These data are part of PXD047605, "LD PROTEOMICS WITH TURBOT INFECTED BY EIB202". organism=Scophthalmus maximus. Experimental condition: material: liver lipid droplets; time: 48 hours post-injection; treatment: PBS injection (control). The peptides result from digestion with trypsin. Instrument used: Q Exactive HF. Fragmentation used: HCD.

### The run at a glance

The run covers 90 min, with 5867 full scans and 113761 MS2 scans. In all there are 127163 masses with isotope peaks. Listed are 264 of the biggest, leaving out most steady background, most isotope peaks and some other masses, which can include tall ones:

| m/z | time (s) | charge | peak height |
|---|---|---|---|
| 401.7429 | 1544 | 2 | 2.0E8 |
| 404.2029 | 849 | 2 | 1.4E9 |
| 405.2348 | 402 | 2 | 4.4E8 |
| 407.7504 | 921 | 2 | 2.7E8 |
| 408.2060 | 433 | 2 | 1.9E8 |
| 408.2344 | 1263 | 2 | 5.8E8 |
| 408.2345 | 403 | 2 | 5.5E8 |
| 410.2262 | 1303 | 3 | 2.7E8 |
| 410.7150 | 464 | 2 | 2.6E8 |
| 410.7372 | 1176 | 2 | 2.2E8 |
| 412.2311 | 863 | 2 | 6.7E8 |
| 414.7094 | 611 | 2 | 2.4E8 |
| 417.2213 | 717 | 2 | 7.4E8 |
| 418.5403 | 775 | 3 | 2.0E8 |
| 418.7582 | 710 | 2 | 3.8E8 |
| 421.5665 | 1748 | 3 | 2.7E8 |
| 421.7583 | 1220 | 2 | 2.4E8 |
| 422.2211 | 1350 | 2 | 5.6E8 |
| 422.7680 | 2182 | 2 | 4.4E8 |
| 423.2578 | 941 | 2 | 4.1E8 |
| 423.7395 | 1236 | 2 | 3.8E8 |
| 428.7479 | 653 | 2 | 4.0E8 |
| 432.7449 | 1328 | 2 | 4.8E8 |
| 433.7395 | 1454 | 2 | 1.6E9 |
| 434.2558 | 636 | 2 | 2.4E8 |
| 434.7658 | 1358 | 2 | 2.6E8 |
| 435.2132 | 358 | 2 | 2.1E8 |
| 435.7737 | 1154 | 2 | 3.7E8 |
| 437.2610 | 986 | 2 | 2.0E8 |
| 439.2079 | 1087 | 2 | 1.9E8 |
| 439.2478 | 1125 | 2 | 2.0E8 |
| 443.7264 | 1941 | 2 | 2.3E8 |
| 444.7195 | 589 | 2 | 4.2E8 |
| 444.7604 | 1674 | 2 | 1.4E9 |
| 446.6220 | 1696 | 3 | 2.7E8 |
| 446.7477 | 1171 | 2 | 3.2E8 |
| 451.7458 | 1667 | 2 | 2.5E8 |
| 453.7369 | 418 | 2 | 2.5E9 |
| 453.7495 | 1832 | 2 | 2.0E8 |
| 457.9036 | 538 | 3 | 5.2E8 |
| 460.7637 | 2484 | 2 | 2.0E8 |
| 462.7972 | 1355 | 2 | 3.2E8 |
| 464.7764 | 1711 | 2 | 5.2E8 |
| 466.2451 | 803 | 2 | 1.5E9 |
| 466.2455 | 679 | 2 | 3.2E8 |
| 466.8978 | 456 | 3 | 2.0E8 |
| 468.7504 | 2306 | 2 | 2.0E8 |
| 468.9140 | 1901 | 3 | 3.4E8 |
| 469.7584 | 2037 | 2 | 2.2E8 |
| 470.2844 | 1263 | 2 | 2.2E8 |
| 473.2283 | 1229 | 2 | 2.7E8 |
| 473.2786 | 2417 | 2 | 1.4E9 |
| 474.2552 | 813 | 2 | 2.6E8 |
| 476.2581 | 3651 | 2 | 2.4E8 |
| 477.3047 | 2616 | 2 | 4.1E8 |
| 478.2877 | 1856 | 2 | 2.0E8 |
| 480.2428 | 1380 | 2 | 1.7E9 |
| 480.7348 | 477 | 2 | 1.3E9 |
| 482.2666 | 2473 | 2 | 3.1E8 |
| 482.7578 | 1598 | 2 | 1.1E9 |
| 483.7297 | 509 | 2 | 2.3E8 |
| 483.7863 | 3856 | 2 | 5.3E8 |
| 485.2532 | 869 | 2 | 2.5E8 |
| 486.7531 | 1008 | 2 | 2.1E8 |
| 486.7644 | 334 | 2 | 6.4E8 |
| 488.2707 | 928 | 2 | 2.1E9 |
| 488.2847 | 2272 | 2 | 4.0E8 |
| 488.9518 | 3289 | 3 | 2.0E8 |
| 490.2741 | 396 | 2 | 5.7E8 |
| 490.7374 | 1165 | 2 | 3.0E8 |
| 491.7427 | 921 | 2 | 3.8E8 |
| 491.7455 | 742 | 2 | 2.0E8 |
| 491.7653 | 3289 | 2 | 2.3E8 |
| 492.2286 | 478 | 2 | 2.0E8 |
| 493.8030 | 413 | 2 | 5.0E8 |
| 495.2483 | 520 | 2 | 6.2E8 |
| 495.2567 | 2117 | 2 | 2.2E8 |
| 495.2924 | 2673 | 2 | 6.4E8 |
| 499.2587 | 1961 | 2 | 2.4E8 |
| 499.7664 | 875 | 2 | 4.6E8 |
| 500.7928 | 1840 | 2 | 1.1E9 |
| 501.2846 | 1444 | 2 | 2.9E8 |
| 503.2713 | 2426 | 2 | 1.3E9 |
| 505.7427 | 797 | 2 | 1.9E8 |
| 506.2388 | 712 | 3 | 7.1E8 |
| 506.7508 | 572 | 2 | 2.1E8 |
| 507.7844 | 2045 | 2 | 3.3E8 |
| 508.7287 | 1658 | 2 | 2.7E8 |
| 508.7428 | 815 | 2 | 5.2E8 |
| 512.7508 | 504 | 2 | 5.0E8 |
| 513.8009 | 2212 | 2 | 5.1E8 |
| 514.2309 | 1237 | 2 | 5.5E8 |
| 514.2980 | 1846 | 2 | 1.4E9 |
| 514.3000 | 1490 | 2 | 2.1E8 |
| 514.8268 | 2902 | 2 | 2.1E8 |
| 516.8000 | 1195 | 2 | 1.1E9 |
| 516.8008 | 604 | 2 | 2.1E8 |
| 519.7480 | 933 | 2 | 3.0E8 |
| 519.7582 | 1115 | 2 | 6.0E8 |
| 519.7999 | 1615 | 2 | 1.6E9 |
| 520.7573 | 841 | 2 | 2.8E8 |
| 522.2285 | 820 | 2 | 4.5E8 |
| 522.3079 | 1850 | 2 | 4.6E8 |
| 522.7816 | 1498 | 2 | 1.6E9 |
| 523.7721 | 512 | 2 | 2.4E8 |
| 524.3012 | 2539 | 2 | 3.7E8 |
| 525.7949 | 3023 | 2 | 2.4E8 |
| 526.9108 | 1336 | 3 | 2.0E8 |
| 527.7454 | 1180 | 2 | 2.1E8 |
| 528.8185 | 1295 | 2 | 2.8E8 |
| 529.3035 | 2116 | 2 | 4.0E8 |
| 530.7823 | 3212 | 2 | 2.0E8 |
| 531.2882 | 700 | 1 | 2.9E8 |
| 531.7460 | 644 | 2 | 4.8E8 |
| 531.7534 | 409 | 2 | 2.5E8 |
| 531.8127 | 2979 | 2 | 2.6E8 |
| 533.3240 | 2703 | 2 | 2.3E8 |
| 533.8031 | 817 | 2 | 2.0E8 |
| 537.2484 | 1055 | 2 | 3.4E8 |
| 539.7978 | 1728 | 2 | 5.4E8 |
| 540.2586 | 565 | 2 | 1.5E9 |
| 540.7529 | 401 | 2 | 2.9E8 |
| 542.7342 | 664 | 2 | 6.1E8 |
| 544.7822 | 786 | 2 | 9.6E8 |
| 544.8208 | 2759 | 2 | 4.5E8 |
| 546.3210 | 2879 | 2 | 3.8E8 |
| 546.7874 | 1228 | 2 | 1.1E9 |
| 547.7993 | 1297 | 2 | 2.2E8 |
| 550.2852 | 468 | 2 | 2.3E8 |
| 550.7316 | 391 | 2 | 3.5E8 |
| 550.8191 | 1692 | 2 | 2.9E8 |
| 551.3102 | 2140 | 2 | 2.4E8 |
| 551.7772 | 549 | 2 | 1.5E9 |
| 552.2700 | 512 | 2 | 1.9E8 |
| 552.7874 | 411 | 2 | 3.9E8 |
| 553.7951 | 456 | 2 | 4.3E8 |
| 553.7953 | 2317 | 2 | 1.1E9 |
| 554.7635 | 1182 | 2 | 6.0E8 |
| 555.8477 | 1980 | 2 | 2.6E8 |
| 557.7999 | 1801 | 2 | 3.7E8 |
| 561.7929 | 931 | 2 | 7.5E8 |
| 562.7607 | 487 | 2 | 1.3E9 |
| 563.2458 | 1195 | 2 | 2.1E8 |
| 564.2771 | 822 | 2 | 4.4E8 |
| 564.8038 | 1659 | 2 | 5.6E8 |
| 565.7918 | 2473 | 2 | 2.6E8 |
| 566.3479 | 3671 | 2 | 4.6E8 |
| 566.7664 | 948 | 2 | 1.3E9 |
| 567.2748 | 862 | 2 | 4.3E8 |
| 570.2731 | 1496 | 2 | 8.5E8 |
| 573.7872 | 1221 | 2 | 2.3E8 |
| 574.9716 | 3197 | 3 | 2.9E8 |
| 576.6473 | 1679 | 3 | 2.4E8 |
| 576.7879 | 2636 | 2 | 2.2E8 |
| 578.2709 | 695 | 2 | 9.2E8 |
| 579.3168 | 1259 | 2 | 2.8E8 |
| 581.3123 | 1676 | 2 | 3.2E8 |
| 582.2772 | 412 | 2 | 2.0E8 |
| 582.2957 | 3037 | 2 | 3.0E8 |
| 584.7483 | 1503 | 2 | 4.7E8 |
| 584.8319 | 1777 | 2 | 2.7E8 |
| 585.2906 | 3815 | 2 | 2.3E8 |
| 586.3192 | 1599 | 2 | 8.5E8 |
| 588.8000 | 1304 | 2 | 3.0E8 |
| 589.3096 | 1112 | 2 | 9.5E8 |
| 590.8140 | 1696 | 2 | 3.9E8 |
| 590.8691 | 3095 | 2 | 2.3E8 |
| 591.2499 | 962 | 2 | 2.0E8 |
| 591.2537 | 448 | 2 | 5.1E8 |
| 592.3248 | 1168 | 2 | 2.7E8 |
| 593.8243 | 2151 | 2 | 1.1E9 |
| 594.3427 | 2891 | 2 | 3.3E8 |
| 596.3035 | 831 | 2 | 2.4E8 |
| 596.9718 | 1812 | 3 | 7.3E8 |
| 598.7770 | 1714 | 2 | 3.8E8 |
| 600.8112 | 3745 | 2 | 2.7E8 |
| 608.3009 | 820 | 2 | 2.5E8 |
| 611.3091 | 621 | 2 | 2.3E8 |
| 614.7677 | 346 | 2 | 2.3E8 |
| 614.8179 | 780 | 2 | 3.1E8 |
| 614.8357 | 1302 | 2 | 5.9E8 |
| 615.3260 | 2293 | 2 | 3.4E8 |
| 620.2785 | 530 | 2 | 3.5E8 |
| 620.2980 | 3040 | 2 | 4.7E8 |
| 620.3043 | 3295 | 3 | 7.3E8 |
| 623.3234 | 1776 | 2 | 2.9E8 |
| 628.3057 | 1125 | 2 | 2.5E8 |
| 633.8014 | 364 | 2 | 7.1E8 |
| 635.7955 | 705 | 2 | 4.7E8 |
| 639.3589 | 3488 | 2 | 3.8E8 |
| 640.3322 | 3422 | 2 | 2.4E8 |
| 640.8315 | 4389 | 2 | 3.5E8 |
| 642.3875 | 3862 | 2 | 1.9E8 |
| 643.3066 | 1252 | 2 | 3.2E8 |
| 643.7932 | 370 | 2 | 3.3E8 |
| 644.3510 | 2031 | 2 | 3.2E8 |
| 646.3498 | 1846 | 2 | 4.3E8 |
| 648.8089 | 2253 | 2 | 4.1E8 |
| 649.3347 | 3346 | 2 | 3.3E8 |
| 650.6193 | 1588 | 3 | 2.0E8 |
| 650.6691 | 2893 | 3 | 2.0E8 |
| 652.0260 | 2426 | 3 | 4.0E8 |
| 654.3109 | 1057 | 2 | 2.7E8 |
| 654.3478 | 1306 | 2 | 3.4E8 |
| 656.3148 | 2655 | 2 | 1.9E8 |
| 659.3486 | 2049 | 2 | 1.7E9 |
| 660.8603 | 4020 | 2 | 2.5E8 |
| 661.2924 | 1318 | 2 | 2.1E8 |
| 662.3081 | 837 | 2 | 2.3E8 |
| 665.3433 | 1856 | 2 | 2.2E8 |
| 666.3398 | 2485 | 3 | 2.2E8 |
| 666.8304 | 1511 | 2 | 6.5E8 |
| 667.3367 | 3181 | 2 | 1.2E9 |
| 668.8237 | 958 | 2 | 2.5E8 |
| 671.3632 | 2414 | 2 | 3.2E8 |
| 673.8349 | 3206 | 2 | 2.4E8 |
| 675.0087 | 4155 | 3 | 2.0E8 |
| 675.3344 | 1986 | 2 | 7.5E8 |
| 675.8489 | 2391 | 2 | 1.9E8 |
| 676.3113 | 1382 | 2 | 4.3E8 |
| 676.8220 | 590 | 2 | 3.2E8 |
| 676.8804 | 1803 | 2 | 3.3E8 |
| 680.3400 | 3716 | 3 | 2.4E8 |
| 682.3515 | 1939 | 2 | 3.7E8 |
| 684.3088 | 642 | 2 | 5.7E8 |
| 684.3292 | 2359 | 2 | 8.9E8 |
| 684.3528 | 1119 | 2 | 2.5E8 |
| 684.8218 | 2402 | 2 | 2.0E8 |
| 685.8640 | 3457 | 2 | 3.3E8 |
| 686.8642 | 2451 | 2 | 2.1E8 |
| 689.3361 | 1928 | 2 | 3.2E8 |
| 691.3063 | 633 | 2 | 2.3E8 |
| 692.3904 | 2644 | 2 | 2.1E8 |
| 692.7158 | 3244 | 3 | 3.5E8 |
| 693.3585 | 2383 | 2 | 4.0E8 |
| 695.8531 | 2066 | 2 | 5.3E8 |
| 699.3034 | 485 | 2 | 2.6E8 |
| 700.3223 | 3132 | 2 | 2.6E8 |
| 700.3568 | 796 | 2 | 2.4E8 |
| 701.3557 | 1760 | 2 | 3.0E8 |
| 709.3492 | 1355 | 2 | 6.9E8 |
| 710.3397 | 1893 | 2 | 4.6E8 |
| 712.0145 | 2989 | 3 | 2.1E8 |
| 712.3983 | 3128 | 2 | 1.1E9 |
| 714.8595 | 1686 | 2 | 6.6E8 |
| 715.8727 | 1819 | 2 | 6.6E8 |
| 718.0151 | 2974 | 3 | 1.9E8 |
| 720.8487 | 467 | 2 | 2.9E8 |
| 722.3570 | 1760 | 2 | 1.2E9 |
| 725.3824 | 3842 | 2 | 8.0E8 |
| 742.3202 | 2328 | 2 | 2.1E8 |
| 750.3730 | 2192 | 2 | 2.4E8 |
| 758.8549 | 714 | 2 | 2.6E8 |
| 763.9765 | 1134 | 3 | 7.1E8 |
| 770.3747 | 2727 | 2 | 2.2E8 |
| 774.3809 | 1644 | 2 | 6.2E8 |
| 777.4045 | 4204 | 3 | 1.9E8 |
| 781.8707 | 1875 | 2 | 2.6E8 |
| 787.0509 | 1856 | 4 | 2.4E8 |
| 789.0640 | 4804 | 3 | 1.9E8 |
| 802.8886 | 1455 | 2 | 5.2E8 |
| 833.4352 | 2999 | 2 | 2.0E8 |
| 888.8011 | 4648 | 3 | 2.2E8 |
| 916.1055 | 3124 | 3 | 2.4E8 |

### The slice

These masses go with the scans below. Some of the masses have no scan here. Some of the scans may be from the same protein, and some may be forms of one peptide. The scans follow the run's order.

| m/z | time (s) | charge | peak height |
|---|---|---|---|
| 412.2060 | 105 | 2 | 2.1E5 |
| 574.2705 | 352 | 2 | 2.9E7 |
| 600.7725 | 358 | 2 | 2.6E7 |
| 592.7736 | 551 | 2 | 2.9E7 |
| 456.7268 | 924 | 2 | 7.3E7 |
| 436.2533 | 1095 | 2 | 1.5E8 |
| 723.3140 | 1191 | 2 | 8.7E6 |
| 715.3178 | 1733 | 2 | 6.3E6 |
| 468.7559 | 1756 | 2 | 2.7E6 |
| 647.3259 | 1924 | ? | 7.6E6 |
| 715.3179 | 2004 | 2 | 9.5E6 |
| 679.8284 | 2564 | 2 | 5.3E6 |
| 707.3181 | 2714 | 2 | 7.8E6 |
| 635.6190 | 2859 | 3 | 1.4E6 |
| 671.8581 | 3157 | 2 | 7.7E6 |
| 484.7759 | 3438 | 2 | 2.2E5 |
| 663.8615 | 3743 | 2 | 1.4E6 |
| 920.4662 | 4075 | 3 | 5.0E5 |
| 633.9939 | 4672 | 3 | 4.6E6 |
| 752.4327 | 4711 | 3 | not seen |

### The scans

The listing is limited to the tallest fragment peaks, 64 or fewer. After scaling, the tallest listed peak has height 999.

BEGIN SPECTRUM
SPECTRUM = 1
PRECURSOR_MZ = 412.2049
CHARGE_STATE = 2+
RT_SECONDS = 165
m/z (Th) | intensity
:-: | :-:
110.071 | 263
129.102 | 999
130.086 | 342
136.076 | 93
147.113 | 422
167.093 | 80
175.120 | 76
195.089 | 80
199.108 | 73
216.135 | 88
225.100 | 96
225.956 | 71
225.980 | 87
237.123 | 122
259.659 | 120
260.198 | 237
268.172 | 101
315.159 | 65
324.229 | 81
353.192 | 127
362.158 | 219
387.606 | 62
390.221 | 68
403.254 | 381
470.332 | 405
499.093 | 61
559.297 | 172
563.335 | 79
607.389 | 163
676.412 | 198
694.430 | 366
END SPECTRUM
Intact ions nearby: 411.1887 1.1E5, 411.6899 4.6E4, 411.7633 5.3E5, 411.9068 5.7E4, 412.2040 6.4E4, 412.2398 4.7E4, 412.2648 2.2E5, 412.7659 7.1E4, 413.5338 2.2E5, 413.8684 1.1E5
Peak identities: no ion series assigned
Suggested sequence: not identified

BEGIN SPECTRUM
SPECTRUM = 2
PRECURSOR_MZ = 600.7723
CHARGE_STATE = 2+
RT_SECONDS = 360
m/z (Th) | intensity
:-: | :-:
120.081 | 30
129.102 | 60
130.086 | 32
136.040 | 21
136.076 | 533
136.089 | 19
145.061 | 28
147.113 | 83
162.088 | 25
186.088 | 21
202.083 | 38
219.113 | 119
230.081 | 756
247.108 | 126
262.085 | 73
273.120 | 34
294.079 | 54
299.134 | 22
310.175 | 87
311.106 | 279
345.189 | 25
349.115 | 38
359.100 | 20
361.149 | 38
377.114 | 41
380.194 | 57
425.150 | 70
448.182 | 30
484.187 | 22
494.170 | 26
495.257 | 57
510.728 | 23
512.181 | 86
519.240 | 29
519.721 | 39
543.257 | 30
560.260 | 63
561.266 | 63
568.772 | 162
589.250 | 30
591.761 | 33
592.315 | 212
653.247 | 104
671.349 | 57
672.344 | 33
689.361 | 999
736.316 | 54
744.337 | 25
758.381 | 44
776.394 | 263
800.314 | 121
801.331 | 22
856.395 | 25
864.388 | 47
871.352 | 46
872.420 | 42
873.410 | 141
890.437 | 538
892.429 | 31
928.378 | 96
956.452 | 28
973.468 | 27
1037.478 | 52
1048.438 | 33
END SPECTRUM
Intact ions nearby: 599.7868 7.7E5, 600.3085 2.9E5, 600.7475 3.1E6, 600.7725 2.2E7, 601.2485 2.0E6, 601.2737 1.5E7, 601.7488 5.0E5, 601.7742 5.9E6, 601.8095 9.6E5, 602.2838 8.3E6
Peak identities:
147.113,y1
310.175,y2
495.257,y4
592.315,y5
689.361,y6
345.189,y6²⁺
776.394,y7
890.437,y8
1037.478,y9
519.240,y9²⁺
311.106,b2
425.150,b3
512.181,b4
129.102,y1-H2O
130.086,y1-NH3
758.381,y7-H2O
872.420,y8-H2O
873.410,y8-NH3
973.468,y9-CH4SO
510.728,y9-NH3²⁺
247.108,b2-CH4SO
361.149,b3-CH4SO
448.182,b4-CH4SO
494.170,b4-H2O
484.187,a4
568.772,p-CH4SO²⁺
591.761,p-H2O²⁺
186.088,internal GQ
202.083,internal NS
262.085,internal M(ox)N
299.134,internal NSP
349.115,internal M(ox)NS
380.194,internal PPGQ
543.257,internal PPGQY
136.076,Imm-Y
Suggested sequence: YM(ox)NSPPGQYK (prob. 99%)

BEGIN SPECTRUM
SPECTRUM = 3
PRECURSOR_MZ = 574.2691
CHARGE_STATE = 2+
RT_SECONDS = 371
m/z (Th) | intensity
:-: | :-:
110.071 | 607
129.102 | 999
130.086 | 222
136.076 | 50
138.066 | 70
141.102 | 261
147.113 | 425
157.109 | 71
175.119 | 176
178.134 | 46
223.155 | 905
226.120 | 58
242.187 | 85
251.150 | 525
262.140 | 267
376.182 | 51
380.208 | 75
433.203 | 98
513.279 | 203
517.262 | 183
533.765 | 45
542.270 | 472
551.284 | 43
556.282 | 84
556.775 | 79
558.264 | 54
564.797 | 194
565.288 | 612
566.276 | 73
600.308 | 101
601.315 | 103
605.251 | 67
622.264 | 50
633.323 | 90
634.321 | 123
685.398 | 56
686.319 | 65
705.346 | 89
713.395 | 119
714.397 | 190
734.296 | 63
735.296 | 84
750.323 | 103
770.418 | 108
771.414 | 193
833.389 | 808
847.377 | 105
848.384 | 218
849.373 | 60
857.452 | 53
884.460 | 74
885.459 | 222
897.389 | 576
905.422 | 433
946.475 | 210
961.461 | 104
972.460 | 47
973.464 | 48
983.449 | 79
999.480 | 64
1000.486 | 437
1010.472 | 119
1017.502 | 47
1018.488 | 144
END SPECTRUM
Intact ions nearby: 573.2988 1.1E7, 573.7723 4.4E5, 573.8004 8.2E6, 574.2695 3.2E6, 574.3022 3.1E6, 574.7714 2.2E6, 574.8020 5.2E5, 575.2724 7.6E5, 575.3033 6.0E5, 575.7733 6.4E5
Peak identities:
175.119,y1
622.264,y5
750.323,y6
897.389,y7
1010.472,y8
251.150,b2
157.109,y1-H2O
558.264,y5-CH4SO
686.319,y6-CH4SO
833.389,y7-CH4SO
946.475,y8-CH4SO
380.208,b3-H2O
376.182,b6-H2O²⁺
223.155,a2
542.270,p-CH4SO²⁺
110.071,Imm-H
Suggested sequence: HIFQNEGM(ox)R (prob. 99%)
Likely co-fragmented peptide: RQLDSLGNDK, charge 2, m/z 573.30; its peaks: y1 147.113, y2 262.140, y4 433.203, b4 513.279, b5 600.308, y6 633.323, b6 713.395, b7 770.418, b8 884.460, b9 999.480

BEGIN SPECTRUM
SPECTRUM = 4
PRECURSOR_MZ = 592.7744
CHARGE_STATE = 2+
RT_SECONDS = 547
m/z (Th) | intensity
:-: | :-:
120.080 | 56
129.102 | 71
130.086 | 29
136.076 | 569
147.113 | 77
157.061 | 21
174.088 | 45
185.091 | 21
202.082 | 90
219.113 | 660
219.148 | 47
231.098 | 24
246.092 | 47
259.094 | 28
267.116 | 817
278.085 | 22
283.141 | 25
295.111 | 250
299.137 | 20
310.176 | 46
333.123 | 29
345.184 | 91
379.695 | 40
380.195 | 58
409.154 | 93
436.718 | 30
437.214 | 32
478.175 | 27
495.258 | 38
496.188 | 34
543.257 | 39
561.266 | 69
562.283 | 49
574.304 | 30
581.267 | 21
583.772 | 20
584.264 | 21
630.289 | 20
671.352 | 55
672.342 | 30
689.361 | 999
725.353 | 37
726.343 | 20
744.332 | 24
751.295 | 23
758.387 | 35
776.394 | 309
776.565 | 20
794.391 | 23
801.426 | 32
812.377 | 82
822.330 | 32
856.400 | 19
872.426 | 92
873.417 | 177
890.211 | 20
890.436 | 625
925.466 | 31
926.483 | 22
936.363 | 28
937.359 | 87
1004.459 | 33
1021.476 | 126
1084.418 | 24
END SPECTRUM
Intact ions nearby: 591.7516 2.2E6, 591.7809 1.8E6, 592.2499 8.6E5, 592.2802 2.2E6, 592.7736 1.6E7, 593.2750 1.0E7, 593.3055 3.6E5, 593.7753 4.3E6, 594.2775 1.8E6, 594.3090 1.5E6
Against scan 2, this peptide measures about 16.00 Da lighter. The peaks in common include that scan's y1, y2, y4, y6, y6²⁺, y7 and y8. Shifted by that mass: that scan's b2 to 295.111, b3 to 409.154, b4 to 496.188, y9 to 1021.476.
Peak identities:
147.113,y1
310.176,y2
495.258,y4
689.361,y6
345.184,y6²⁺
776.394,y7
890.436,y8
1021.476,y9
295.111,b2
409.154,b3
496.188,b4
129.102,y1-H2O
130.086,y1-NH3
672.342,y6-NH3
758.387,y7-H2O
379.695,y7-H2O²⁺
872.426,y8-H2O
873.417,y8-NH3
436.718,y8-H2O²⁺
437.214,y8-NH3²⁺
1004.459,y9-NH3
478.175,b4-H2O
267.116,a2
583.772,p-H2O²⁺
584.264,p-NH3²⁺
174.088,internal NS-CO
185.091,internal SP
202.082,internal NS
246.092,internal MN
283.141,internal PGQ
299.137,internal NSP
333.123,internal MNS
380.195,internal PPGQ
543.257,internal PPGQY
136.076,Imm-Y
Suggested sequence: YMNSPPGQYK (prob. 99%)

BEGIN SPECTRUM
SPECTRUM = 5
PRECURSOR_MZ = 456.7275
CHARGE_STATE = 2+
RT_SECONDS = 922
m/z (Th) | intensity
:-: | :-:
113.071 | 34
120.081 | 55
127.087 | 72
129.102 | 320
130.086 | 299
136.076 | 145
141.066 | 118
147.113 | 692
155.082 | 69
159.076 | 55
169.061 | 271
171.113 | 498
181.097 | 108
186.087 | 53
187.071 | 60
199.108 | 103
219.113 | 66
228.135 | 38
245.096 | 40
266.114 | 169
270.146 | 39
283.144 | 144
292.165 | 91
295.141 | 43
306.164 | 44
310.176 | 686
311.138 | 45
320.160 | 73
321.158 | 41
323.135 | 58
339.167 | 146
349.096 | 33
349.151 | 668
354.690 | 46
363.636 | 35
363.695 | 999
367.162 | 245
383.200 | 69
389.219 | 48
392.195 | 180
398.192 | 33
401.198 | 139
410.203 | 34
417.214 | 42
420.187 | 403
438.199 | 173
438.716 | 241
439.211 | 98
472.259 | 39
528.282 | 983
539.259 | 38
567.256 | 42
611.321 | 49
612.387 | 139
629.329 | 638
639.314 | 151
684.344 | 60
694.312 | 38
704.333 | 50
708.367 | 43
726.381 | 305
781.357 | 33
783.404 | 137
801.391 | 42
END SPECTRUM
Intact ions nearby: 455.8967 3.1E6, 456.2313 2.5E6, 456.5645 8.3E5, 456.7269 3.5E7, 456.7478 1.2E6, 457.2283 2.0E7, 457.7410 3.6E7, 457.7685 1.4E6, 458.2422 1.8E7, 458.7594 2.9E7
Peak identities:
147.113,y1
310.176,y2
528.282,y4
629.329,y5
726.381,y6
363.695,y6²⁺
783.404,y7
187.071,b2
129.102,y1-H2O
130.086,y1-NH3
292.165,y2-H2O
611.321,y5-H2O
306.164,y5-H2O²⁺
708.367,y6-H2O
354.690,y6-H2O²⁺
383.200,y7-H2O²⁺
169.061,b2-H2O
266.114,b3-H2O
367.162,b4-H2O
438.199,b5-H2O
159.076,a2
127.087,internal GP-CO
155.082,internal GP
171.113,internal PT-CO
181.097,internal PT-H2O
199.108,internal PT
219.113,internal AF
270.146,internal PTA
283.144,internal FY-CO
311.138,internal FY
320.160,internal TAF
417.214,internal PTAF
120.081,Imm-F
136.076,Imm-Y
Suggested sequence: EGPTAFYK (prob. 99%)

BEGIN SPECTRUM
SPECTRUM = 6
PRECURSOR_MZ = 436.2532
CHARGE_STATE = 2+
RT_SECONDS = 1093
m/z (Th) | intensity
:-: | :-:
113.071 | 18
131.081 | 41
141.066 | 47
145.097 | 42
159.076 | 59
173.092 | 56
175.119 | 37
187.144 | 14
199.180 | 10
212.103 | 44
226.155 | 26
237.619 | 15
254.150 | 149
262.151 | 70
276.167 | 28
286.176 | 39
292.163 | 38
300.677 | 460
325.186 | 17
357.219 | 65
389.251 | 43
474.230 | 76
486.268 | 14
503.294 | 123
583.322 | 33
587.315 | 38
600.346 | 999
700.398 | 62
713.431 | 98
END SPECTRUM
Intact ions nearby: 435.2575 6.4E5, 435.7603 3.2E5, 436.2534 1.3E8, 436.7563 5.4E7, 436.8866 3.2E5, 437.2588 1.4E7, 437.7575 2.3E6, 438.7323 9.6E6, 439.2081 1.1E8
Peak identities:
175.119,y1
276.167,y2
389.251,y3
503.294,y4
600.346,y5
300.677,y5²⁺
713.431,y6
357.219,y6²⁺
159.076,b2
486.268,y4-NH3
583.322,y5-NH3
292.163,y5-NH3²⁺
141.066,b2-H2O
254.150,b3-H2O
131.081,a2
212.103,internal PN
325.186,internal LPN
Suggested sequence: GTLPNITR (prob. 99%)

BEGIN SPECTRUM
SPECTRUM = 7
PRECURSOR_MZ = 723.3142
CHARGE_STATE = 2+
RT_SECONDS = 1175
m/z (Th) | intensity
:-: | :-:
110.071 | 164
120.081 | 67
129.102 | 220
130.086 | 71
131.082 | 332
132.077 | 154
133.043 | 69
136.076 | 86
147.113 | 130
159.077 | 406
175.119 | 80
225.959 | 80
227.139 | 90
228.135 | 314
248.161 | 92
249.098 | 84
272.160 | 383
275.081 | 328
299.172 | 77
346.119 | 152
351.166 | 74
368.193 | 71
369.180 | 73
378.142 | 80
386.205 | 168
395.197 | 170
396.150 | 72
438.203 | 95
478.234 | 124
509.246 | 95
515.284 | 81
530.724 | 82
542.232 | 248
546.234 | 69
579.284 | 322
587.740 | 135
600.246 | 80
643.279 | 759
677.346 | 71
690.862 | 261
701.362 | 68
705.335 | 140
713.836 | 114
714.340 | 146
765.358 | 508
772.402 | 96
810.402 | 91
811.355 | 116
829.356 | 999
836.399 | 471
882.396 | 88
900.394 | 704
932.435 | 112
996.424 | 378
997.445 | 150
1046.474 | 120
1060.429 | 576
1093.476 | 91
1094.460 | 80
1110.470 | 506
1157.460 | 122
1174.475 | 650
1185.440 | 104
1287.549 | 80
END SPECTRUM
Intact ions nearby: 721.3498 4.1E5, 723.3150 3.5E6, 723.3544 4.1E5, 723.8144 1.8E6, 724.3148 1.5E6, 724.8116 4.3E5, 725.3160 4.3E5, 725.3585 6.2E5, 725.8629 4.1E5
Peak identities:
147.113,y1
248.161,y2
395.197,y3
542.232,y4
643.279,y5
829.356,y6
900.394,y7
1060.429,y8
530.724,y8²⁺
1174.475,y9
587.740,y9²⁺
1287.549,y10
159.077,b2
272.160,b3
386.205,b4
546.234,b5
129.102,y1-H2O
130.086,y1-NH3
478.234,y4-CH4SO
579.284,y5-CH4SO
765.358,y6-CH4SO
811.355,y6-H2O
836.399,y7-CH4SO
882.396,y7-H2O
996.424,y8-CH4SO
1110.470,y9-CH4SO
1157.460,y9-NH3
368.193,b4-H2O
369.180,b4-NH3
600.246,b6-NH3
131.082,a2
228.135,internal IN
275.081,internal NC(cam)
299.172,internal AIN
346.119,internal NC(cam)A
133.043,Imm-C(cam)
Suggested sequence: SAINC(cam)AWTM(ox)M(ox)TK (prob. 99%)

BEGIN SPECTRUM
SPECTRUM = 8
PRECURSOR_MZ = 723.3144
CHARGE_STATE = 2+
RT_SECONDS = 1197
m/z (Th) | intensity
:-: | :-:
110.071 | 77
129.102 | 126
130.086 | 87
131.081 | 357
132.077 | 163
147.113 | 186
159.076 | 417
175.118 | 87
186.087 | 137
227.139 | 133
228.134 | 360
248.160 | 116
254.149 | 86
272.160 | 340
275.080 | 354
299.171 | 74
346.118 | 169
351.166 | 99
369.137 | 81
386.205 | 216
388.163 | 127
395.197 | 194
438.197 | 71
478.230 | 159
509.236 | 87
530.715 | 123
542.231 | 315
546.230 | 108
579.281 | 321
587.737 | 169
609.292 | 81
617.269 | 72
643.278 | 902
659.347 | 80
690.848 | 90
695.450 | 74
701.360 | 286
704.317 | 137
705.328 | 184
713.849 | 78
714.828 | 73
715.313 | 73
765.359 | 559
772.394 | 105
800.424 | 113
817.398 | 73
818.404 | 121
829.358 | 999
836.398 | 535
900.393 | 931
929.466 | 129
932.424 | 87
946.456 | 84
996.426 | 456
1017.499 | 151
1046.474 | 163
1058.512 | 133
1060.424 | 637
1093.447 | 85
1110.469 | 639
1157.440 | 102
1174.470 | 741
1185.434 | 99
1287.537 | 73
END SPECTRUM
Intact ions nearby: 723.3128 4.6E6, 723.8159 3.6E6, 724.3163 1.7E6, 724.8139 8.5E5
The same precursor as scan 7 and at about the same time. The peaks in common include scan 7's y4, y5, y6, y7, y8, y8²⁺, y9 and y9²⁺.
Peak identities:
147.113,y1
248.160,y2
395.197,y3
542.231,y4
643.278,y5
829.358,y6
900.393,y7
1060.424,y8
530.715,y8²⁺
1174.470,y9
587.737,y9²⁺
159.076,b2
272.160,b3
386.205,b4
546.230,b5
617.269,b6
129.102,y1-H2O
130.086,y1-NH3
478.230,y4-CH4SO
579.281,y5-CH4SO
765.359,y6-CH4SO
836.398,y7-CH4SO
996.426,y8-CH4SO
1110.469,y9-CH4SO
1157.440,y9-NH3
254.149,b3-H2O
131.081,a2
228.134,internal IN
275.080,internal NC(cam)
299.171,internal AIN
346.118,internal NC(cam)A
388.163,internal INC(cam)
Suggested sequence: SAINC(cam)AWTM(ox)M(ox)TK (prob. 99%)

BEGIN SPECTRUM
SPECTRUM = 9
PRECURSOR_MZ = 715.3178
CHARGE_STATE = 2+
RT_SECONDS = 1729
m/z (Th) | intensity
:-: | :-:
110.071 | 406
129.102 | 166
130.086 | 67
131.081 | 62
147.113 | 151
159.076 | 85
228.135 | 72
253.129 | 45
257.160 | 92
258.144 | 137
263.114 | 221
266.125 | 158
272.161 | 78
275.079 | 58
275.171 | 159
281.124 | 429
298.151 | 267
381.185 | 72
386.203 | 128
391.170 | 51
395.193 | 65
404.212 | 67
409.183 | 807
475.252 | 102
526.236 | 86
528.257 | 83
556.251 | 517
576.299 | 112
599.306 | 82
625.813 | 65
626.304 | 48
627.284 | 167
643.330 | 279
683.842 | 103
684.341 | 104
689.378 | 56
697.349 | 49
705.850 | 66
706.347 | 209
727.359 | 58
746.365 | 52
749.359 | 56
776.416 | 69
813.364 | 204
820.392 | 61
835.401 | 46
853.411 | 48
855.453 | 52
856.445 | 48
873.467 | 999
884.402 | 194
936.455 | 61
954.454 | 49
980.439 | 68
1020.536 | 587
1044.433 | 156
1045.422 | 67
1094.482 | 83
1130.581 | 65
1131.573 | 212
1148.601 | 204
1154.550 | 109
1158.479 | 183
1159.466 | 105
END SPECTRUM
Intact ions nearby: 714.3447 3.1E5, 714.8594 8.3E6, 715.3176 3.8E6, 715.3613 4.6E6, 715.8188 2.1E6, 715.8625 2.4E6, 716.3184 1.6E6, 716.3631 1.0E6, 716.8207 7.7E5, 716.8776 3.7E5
Against scan 7, this peptide measures about 15.99 Da lighter. Shared peaks include that scan's b2, b3, b4, y1 and y3. Shifted by that mass: that scan's y4 to 526.236, y5 to 627.284, y6 to 813.364, y7 to 884.402, y8 to 1044.433.
Peak identities:
147.113,y1
395.193,y3
526.236,y4
627.284,y5
813.364,y6
884.402,y7
1044.433,y8
1158.479,y9
159.076,b2
272.161,b3
386.203,b4
129.102,y1-H2O
130.086,y1-NH3
980.439,y8-CH4SO
1094.482,y9-CH4SO
131.081,a2
Suggested sequence: SAINC(cam)AWTMM(ox)TK (prob. 85%) or SAINC(cam)AWTM(ox)MTK (prob. 10%)

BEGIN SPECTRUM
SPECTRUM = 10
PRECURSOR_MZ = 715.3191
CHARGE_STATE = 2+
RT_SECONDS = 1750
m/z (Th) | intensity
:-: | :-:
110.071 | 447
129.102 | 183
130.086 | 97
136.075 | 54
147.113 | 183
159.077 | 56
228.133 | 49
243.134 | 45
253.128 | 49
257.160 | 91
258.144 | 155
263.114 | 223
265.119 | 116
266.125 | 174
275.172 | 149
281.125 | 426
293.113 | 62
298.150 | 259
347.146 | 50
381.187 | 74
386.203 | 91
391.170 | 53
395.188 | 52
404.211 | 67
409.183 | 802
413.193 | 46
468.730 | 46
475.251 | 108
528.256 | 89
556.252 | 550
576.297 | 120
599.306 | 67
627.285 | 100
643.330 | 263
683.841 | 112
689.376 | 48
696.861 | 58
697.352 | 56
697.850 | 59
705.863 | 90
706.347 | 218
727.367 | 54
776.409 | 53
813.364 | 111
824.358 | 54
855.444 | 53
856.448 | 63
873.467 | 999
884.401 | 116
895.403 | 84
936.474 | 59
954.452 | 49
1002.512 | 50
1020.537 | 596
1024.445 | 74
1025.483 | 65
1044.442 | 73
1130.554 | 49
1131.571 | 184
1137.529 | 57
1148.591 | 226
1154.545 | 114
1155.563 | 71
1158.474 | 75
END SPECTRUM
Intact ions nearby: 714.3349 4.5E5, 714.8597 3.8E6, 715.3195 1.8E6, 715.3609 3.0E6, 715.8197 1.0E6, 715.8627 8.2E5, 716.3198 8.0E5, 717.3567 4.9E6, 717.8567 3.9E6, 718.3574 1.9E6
Same precursor as scan 9 and at about the same time. A modification may sit on another residue here, which would move the fragments between the two sites. Recurring here: scan 9's b2, b4, y1, y5, y6, y7, y8 and y9.
Peak identities:
147.113,y1
627.285,y5
813.364,y6
884.401,y7
1044.442,y8
1158.474,y9
159.077,b2
386.203,b4
129.102,y1-H2O
130.086,y1-NH3
Suggested sequence: SAINC(cam)AWTM(ox)MTK (prob. 50%) or SAINC(cam)AWTMM(ox)TK (prob. 40%)

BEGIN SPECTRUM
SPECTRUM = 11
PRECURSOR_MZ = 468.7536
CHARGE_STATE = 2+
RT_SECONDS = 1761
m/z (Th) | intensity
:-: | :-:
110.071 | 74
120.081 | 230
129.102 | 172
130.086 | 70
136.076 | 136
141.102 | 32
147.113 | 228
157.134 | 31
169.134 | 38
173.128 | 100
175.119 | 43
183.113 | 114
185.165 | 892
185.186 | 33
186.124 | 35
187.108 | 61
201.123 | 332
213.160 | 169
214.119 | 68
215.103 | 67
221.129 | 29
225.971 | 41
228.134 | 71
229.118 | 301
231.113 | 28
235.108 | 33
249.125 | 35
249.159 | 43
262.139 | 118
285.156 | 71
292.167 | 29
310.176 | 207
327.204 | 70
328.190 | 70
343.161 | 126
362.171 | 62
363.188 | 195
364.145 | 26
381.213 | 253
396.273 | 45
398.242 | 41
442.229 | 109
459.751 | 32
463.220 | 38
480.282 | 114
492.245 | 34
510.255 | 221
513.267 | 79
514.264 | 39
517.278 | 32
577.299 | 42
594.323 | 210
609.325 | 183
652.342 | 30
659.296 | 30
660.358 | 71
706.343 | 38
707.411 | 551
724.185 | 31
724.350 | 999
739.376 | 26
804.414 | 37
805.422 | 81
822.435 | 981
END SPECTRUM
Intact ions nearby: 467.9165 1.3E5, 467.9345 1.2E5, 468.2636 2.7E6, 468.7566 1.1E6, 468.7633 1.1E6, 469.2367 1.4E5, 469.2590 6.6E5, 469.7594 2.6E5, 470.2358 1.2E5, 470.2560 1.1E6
Peak identities:
147.113,y1
262.139,y2
363.188,y3
510.255,y4
609.325,y5
724.350,y6
213.160,b2
328.190,b3
129.102,y1-H2O
130.086,y1-NH3
492.245,y4-H2O
706.343,y6-H2O
310.176,b3-H2O
185.165,a2
459.751,p-H2O²⁺
187.108,internal VD-CO
215.103,internal VD
221.129,internal FT-CO
231.113,internal FT-H2O
249.125,internal FT
362.171,internal DVF
463.220,internal DVFT
120.081,Imm-F
Suggested sequence: IVDVFTDK (prob. 95%)
Likely co-fragmented peptide: IDLNVAYK, charge 2, m/z 468.26; its peaks: b2 229.118, y3 381.213, y4 480.282, y5 594.323, y6 707.411, y7 822.435

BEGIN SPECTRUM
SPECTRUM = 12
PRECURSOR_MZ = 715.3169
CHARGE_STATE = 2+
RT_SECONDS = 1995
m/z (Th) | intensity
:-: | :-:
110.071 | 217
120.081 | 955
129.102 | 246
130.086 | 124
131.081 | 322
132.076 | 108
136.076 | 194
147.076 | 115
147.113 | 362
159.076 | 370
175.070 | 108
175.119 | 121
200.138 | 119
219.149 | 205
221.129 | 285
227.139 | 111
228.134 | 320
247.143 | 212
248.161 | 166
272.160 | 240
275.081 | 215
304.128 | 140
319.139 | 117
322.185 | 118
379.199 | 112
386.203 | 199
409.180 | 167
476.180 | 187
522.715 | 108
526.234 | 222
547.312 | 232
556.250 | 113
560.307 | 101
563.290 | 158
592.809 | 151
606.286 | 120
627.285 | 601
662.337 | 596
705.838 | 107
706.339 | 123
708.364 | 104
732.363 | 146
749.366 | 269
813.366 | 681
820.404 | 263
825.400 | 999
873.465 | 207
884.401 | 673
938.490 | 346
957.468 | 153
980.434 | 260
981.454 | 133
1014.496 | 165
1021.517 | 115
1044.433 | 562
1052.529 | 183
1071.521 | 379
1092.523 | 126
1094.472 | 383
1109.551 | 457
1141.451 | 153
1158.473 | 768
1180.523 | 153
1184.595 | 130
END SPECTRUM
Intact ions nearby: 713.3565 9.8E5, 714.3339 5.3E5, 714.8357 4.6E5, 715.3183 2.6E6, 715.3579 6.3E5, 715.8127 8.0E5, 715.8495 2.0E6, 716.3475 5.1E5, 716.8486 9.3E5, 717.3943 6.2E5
Same precursor as scan 9, but 4 min later. A modification may sit on another residue here, which would move the fragments between the two sites. Shared peaks include scan 9's b4, y1, y4, y5, y6, y7, y8 and y9.
Peak identities:
147.113,y1
248.161,y2
379.199,y3
526.234,y4
627.285,y5
813.366,y6
884.401,y7
1044.433,y8
522.715,y8²⁺
1158.473,y9
159.076,b2
272.160,b3
386.203,b4
129.102,y1-H2O
130.086,y1-NH3
563.290,y5-CH4SO
749.366,y6-CH4SO
820.404,y7-CH4SO
980.434,y8-CH4SO
1094.472,y9-CH4SO
1141.451,y9-NH3
131.081,a2
Suggested sequence: SAINC(cam)AWTM(ox)MTK (prob. 90%) or SAINC(cam)AWTMM(ox)TK (prob. 5%)

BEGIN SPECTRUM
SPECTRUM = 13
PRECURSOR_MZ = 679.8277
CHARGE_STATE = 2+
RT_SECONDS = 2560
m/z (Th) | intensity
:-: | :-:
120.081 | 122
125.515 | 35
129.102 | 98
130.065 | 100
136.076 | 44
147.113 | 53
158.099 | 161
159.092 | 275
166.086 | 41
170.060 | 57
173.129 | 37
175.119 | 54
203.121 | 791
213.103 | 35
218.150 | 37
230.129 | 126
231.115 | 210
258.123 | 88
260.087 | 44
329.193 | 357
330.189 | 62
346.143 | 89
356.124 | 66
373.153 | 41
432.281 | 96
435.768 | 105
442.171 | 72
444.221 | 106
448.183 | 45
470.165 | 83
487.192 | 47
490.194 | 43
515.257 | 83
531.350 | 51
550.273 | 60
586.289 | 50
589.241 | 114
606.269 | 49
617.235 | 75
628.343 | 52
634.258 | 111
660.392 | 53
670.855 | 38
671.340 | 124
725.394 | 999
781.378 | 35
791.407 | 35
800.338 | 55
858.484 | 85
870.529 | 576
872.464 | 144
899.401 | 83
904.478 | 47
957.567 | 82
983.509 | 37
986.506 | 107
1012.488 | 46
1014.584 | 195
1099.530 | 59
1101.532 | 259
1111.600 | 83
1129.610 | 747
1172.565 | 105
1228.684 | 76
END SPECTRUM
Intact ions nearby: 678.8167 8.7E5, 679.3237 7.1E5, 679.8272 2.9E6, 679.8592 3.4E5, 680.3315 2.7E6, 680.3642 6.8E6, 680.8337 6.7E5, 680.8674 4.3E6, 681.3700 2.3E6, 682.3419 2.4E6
Peak identities: no ion series assigned
Suggested sequence: unidentified

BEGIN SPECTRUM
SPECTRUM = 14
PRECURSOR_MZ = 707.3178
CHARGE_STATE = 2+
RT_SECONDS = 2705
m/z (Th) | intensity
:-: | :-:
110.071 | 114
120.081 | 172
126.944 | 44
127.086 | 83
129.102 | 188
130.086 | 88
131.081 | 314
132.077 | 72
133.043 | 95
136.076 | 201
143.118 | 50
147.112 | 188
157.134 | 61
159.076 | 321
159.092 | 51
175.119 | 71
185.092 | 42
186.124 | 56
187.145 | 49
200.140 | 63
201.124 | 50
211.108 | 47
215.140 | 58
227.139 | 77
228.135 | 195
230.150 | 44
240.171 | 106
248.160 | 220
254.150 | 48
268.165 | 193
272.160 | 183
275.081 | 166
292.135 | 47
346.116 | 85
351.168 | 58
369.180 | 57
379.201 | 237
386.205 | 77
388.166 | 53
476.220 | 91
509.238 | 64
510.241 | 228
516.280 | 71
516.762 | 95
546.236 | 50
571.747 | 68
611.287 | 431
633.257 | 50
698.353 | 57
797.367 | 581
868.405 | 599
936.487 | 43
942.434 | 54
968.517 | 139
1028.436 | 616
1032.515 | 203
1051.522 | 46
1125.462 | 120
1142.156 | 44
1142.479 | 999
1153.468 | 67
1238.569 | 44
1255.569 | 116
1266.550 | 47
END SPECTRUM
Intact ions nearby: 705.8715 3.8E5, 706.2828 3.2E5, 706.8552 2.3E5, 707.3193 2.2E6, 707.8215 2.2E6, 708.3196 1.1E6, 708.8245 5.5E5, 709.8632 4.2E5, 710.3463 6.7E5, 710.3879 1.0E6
Compared with scan 12, the neutral mass is about 16.00 Da lighter. The peaks in common include scan 12's b2, b3, b4, y1, y2 and y3. Moved by the same mass: scan 12's y4 to 510.241, y5 to 611.287, y6 to 797.367, y7 to 868.405, y8 to 1028.436.
Peak identities:
147.112,y1
248.160,y2
379.201,y3
510.241,y4
611.287,y5
797.367,y6
868.405,y7
1028.436,y8
1142.479,y9
571.747,y9²⁺
1255.569,y10
159.076,b2
272.160,b3
386.205,b4
546.236,b5
129.102,y1-H2O
130.086,y1-NH3
230.150,y2-H2O
1125.462,y9-NH3
254.150,b3-H2O
369.180,b4-NH3
131.081,a2
200.140,internal IN-CO
228.135,internal IN
275.081,internal NC(cam)
346.116,internal NC(cam)A
388.166,internal INC(cam)
133.043,Imm-C(cam)
159.092,Imm-W
Suggested sequence: SAINC(cam)AWTMMTK (prob. 99%)

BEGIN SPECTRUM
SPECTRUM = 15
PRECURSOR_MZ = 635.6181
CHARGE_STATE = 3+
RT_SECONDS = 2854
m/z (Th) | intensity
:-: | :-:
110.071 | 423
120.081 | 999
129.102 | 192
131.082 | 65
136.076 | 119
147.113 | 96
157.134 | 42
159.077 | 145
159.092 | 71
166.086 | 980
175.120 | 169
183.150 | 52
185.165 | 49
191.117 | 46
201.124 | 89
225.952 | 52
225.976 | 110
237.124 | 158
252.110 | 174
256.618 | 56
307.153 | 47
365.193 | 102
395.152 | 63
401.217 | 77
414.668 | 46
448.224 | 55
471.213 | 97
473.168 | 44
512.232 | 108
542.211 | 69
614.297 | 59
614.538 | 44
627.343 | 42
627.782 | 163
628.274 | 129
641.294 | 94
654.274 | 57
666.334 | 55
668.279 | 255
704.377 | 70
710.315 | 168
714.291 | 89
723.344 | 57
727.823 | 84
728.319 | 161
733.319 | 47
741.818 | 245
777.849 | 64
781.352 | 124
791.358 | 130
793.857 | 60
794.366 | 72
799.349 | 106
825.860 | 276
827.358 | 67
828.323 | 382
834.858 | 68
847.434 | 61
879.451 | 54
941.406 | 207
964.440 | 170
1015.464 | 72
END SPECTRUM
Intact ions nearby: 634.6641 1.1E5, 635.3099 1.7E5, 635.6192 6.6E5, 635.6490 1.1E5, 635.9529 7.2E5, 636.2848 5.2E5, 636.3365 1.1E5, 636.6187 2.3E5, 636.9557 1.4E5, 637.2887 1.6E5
Peak identities:
166.086,y1
237.124,y2
964.440,y8
827.358,y14²⁺
252.110,b2
365.193,b3
512.232,b4
256.618,b4²⁺
714.291,b6
828.323,b7
414.668,b7²⁺
941.406,b8
471.213,b8²⁺
668.279,b11²⁺
741.818,b12²⁺
791.358,b13²⁺
834.858,b14²⁺
825.860,b14-H2O²⁺
131.082,internal SA-CO
159.077,internal SA
395.152,internal PC(cam)H
728.319,internal PC(cam)HFVS
110.071,Imm-H
120.081,Imm-F
Suggested sequence: HNLM(ox)SDNLPC(cam)HFVSAF (prob. 99%)

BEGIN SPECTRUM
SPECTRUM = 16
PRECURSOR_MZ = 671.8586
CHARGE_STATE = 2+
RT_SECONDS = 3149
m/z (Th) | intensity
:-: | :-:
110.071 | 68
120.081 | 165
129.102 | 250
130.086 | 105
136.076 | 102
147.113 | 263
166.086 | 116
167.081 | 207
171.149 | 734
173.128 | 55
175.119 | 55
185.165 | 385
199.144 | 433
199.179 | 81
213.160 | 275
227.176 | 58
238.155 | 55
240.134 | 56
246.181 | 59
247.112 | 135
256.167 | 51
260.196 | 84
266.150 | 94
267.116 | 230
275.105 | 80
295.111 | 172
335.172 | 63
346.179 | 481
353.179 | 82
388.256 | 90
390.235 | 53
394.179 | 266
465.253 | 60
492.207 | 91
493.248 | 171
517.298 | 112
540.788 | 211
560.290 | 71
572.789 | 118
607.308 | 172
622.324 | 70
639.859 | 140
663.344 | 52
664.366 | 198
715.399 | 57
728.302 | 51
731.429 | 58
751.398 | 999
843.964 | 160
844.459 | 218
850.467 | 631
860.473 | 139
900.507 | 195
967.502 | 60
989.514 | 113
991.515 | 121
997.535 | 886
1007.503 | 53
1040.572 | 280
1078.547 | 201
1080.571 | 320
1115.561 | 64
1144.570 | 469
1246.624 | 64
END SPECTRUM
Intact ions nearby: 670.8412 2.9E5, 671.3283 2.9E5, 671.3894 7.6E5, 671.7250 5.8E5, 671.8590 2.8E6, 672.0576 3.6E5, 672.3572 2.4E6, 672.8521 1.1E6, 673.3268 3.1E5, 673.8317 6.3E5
Peak identities:
147.113,y1
260.196,y2
388.256,y3
517.298,y4
664.366,y5
751.398,y6
850.467,y7
997.535,y8
1144.570,y9
572.789,y9²⁺
622.324,y10²⁺
199.144,b2
346.179,b3
493.248,b4
129.102,y1-H2O
130.086,y1-NH3
1080.571,y9-CH4SO
540.788,y9-CH4SO²⁺
171.149,a2
465.253,a4
639.859,p-CH4SO²⁺
663.344,p-NH3²⁺
247.112,internal VM(ox)
267.116,internal M(ox)F-CO
295.111,internal M(ox)F
394.179,internal VM(ox)F
492.207,internal SFEQ
120.081,Imm-F
Suggested sequence: VVM(ox)FVSFEQIK (prob. 99%)

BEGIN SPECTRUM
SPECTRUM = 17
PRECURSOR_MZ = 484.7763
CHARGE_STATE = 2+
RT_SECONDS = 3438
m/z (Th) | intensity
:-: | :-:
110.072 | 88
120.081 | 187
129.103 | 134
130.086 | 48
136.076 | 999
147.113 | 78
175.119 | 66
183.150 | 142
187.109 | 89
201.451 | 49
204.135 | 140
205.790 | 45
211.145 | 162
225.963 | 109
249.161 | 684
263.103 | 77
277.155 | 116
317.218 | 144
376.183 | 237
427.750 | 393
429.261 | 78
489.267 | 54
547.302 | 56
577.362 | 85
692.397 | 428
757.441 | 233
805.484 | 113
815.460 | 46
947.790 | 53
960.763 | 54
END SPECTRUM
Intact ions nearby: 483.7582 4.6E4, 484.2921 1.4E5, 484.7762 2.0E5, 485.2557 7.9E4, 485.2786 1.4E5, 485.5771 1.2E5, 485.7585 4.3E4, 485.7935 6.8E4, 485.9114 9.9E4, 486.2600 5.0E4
Peak identities:
147.113,y1
204.135,y2
317.218,y3
692.397,y6
805.484,y7
277.155,b2
129.103,y1-H2O
130.086,y1-NH3
187.109,y2-NH3
249.161,a2
263.103,internal DF
120.081,Imm-F
136.076,Imm-Y
Suggested sequence: YLDFLIGK (prob. 99%)

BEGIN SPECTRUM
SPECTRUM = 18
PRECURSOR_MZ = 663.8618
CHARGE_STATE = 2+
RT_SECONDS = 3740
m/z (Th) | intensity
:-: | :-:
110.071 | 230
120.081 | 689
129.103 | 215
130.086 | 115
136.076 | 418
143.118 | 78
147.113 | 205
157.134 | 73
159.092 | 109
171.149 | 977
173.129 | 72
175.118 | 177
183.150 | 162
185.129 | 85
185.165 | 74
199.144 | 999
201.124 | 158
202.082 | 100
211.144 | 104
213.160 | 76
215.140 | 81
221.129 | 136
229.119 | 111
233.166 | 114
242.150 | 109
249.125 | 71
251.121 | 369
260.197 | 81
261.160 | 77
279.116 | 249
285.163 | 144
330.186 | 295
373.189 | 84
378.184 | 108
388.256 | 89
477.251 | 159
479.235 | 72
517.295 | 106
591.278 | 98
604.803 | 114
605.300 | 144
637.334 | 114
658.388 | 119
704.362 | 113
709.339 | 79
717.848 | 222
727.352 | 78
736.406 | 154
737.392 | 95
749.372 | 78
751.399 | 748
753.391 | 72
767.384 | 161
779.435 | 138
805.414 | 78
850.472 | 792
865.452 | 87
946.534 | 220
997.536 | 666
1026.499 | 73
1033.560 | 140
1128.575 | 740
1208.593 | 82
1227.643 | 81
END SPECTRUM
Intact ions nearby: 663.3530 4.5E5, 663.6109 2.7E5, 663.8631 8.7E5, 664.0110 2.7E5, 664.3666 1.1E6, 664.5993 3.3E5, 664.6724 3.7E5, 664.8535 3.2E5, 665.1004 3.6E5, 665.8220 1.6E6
Against scan 16, the neutral mass is about 15.99 Da lighter. Shared peaks include that scan's b2, y1, y2, y3, y4, y6, y7 and y8. Shifted by that mass: that scan's b3 to 330.186, b4 to 477.251, y9 to 1128.575.
Peak identities:
147.113,y1
260.197,y2
388.256,y3
517.295,y4
751.399,y6
850.472,y7
997.536,y8
1128.575,y9
1227.643,y10
199.144,b2
330.186,b3
477.251,b4
129.103,y1-H2O
130.086,y1-NH3
171.149,a2
242.150,internal QI
251.121,internal MF-CO
279.116,internal MF
378.184,internal VMF
120.081,Imm-F
Suggested sequence: VVMFVSFEQIK (prob. 99%)

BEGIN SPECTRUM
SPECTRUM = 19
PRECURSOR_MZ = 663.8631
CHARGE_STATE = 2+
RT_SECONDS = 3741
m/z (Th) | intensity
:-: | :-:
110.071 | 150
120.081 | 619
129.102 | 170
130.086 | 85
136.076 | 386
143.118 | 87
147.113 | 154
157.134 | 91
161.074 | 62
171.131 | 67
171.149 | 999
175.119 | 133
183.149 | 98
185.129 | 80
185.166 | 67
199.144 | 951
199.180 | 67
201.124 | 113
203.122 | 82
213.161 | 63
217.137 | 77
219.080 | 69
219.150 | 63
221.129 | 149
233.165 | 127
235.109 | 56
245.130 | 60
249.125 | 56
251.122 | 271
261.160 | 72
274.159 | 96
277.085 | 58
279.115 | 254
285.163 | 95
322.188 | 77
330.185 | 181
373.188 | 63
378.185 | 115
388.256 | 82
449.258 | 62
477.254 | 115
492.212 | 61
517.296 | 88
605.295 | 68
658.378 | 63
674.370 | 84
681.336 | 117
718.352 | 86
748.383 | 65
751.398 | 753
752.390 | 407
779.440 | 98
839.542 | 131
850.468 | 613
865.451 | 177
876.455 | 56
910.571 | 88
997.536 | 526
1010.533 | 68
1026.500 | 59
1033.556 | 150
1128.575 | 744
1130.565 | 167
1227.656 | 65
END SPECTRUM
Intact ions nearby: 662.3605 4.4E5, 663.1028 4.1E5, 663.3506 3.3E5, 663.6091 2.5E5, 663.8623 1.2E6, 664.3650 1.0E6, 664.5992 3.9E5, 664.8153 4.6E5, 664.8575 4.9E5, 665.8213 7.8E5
Same precursor as scan 18 and at about the same time. Recurring here: scan 18's y1, y3, y4, y6, y7, y8, y9 and y10.
Peak identities:
147.113,y1
388.256,y3
517.296,y4
751.398,y6
850.468,y7
997.536,y8
1128.575,y9
1227.656,y10
199.144,b2
330.185,b3
477.254,b4
129.102,y1-H2O
130.086,y1-NH3
171.149,a2
449.258,a4
235.109,internal SF
251.122,internal MF-CO
279.115,internal MF
378.185,internal VMF
492.212,internal SFEQ
120.081,Imm-F
Suggested sequence: VVMFVSFEQIK (prob. 99%)

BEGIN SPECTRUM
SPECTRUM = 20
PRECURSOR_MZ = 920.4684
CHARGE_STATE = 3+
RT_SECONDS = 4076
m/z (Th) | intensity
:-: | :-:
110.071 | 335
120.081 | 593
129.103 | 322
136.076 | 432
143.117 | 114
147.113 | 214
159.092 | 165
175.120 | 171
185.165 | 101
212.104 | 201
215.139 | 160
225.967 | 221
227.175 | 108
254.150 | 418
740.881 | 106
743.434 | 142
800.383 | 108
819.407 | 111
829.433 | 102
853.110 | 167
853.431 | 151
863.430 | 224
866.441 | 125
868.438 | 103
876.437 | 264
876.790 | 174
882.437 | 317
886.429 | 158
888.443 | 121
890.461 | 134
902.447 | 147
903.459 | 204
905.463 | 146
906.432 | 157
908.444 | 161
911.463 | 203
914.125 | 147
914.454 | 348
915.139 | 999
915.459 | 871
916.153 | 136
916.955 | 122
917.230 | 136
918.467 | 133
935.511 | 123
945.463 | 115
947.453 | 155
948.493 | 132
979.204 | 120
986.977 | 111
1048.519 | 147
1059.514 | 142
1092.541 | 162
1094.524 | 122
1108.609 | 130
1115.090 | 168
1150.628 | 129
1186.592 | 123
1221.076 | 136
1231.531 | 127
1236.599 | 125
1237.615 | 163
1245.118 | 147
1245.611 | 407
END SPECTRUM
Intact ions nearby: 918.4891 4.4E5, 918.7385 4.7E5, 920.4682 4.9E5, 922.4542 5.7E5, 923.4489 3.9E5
Peak identities: no ion series assigned
Suggested sequence: unknown

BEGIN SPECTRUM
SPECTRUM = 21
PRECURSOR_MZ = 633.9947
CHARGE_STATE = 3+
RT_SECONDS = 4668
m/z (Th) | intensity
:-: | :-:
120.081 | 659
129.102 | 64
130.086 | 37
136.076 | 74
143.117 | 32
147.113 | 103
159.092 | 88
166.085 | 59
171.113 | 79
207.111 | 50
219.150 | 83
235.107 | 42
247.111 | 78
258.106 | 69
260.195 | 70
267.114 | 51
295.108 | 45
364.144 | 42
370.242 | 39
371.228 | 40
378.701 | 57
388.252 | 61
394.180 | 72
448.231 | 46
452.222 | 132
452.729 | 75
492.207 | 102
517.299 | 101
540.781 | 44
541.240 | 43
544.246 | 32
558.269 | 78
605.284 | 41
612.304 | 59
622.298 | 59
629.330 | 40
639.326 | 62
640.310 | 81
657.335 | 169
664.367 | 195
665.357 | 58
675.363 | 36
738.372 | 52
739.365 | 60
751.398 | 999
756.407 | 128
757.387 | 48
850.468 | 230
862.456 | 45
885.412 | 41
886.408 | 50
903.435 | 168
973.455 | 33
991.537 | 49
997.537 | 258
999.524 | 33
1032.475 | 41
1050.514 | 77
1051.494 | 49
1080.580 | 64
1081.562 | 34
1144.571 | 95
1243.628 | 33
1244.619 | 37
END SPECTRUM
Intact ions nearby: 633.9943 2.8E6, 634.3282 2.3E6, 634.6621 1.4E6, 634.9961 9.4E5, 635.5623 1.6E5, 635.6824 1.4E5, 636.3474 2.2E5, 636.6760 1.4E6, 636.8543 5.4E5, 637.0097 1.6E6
Compared with scan 16, this peptide measures about 557.26 Da heavier. Recurring here: that scan's y2, y3, y4, y5, y6, y7, y8 and y9. Moved by the same mass: scan 16's b2 to 756.407 (b7 here), b3 to 903.435 (b8 here), b4 to 1050.514 (b9 here).
Peak identities:
147.113,y1
260.195,y2
388.252,y3
517.299,y4
664.367,y5
751.398,y6
850.468,y7
997.537,y8
1144.571,y9
171.113,b2
558.269,b5
657.335,b6
756.407,b7
903.435,b8
1050.514,b9
129.102,y1-H2O
130.086,y1-NH3
370.242,y3-H2O
371.228,y3-NH3
1080.580,y9-CH4SO
541.240,b5-NH3
639.326,b6-H2O
640.310,b6-NH3
886.408,b8-NH3
143.117,a2
235.107,internal SF
247.111,internal VM(ox)
394.180,internal VM(ox)F
492.207,internal SFEQ
120.081,Imm-F
159.092,Imm-W
Suggested sequence: LGSWNVVM(ox)FVSFEQIK (prob. 99%)

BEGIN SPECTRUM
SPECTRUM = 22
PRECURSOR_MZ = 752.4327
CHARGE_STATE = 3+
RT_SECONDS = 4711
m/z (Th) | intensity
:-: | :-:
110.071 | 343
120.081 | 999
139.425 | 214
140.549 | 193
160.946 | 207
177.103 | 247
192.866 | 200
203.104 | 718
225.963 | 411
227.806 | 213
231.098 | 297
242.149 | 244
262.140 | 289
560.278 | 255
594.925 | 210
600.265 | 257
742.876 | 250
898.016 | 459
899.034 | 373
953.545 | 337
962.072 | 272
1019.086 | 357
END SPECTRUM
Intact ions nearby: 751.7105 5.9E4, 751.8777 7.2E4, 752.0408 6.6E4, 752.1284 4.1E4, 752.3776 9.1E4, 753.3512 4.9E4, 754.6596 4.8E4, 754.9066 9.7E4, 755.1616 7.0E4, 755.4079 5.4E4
Peak identities: no ion series assigned
Suggested sequence: none found

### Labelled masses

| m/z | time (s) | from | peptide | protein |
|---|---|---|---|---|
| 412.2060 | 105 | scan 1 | unknown | - |
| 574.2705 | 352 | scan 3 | HIFQNEGM(ox)R | UCP1 |
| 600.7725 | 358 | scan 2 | YM(ox)NSPPGQYK | UCP1 |
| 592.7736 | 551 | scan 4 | YMNSPPGQYK | UCP1 |
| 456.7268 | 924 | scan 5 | EGPTAFYK | UCP1 |
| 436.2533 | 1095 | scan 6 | GTLPNITR | UCP1 |
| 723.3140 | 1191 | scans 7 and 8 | SAINC(cam)AWTM(ox)M(ox)TK | UCP1 |
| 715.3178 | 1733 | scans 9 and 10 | SAINC(cam)AWTMM(ox)TK (site uncertain) | UCP1 |
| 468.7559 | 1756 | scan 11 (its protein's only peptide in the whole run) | IVDVFTDK | Alpha-galactosidase (A0A2U9CTE8) (rests on one peptide) |
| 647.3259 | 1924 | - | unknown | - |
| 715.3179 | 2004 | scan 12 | SAINC(cam)AWTM(ox)MTK (site uncertain) | UCP1 |
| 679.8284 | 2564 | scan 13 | unknown | - |
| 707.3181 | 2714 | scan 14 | SAINC(cam)AWTMMTK | UCP1 |
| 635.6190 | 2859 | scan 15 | HNLM(ox)SDNLPC(cam)HFVSAF | UCP1 |
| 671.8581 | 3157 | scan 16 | VVM(ox)FVSFEQIK | UCP1 |
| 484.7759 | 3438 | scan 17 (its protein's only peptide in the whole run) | YLDFLIGK | Raftlin-like (A0A8D3ARN1) (rests on one peptide) |
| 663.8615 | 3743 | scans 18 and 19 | VVMFVSFEQIK | UCP1 |
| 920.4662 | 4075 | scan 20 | unknown | - |
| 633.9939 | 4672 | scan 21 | LGSWNVVM(ox)FVSFEQIK | UCP1 |
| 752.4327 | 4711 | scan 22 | unknown | - |

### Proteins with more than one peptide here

- Scans 2, 3, 4, 5, 6, 7, 8, 9, 10, 12, 14, 15, 16, 18, 19 and 21: 8 peptides of Dicarboxylate carrier UCP2 (UCP1, A0A8D2ZX02). These scans cover residues 162-170, 175-182, 204-219, 239-268 and 277-292 of its 339 residues.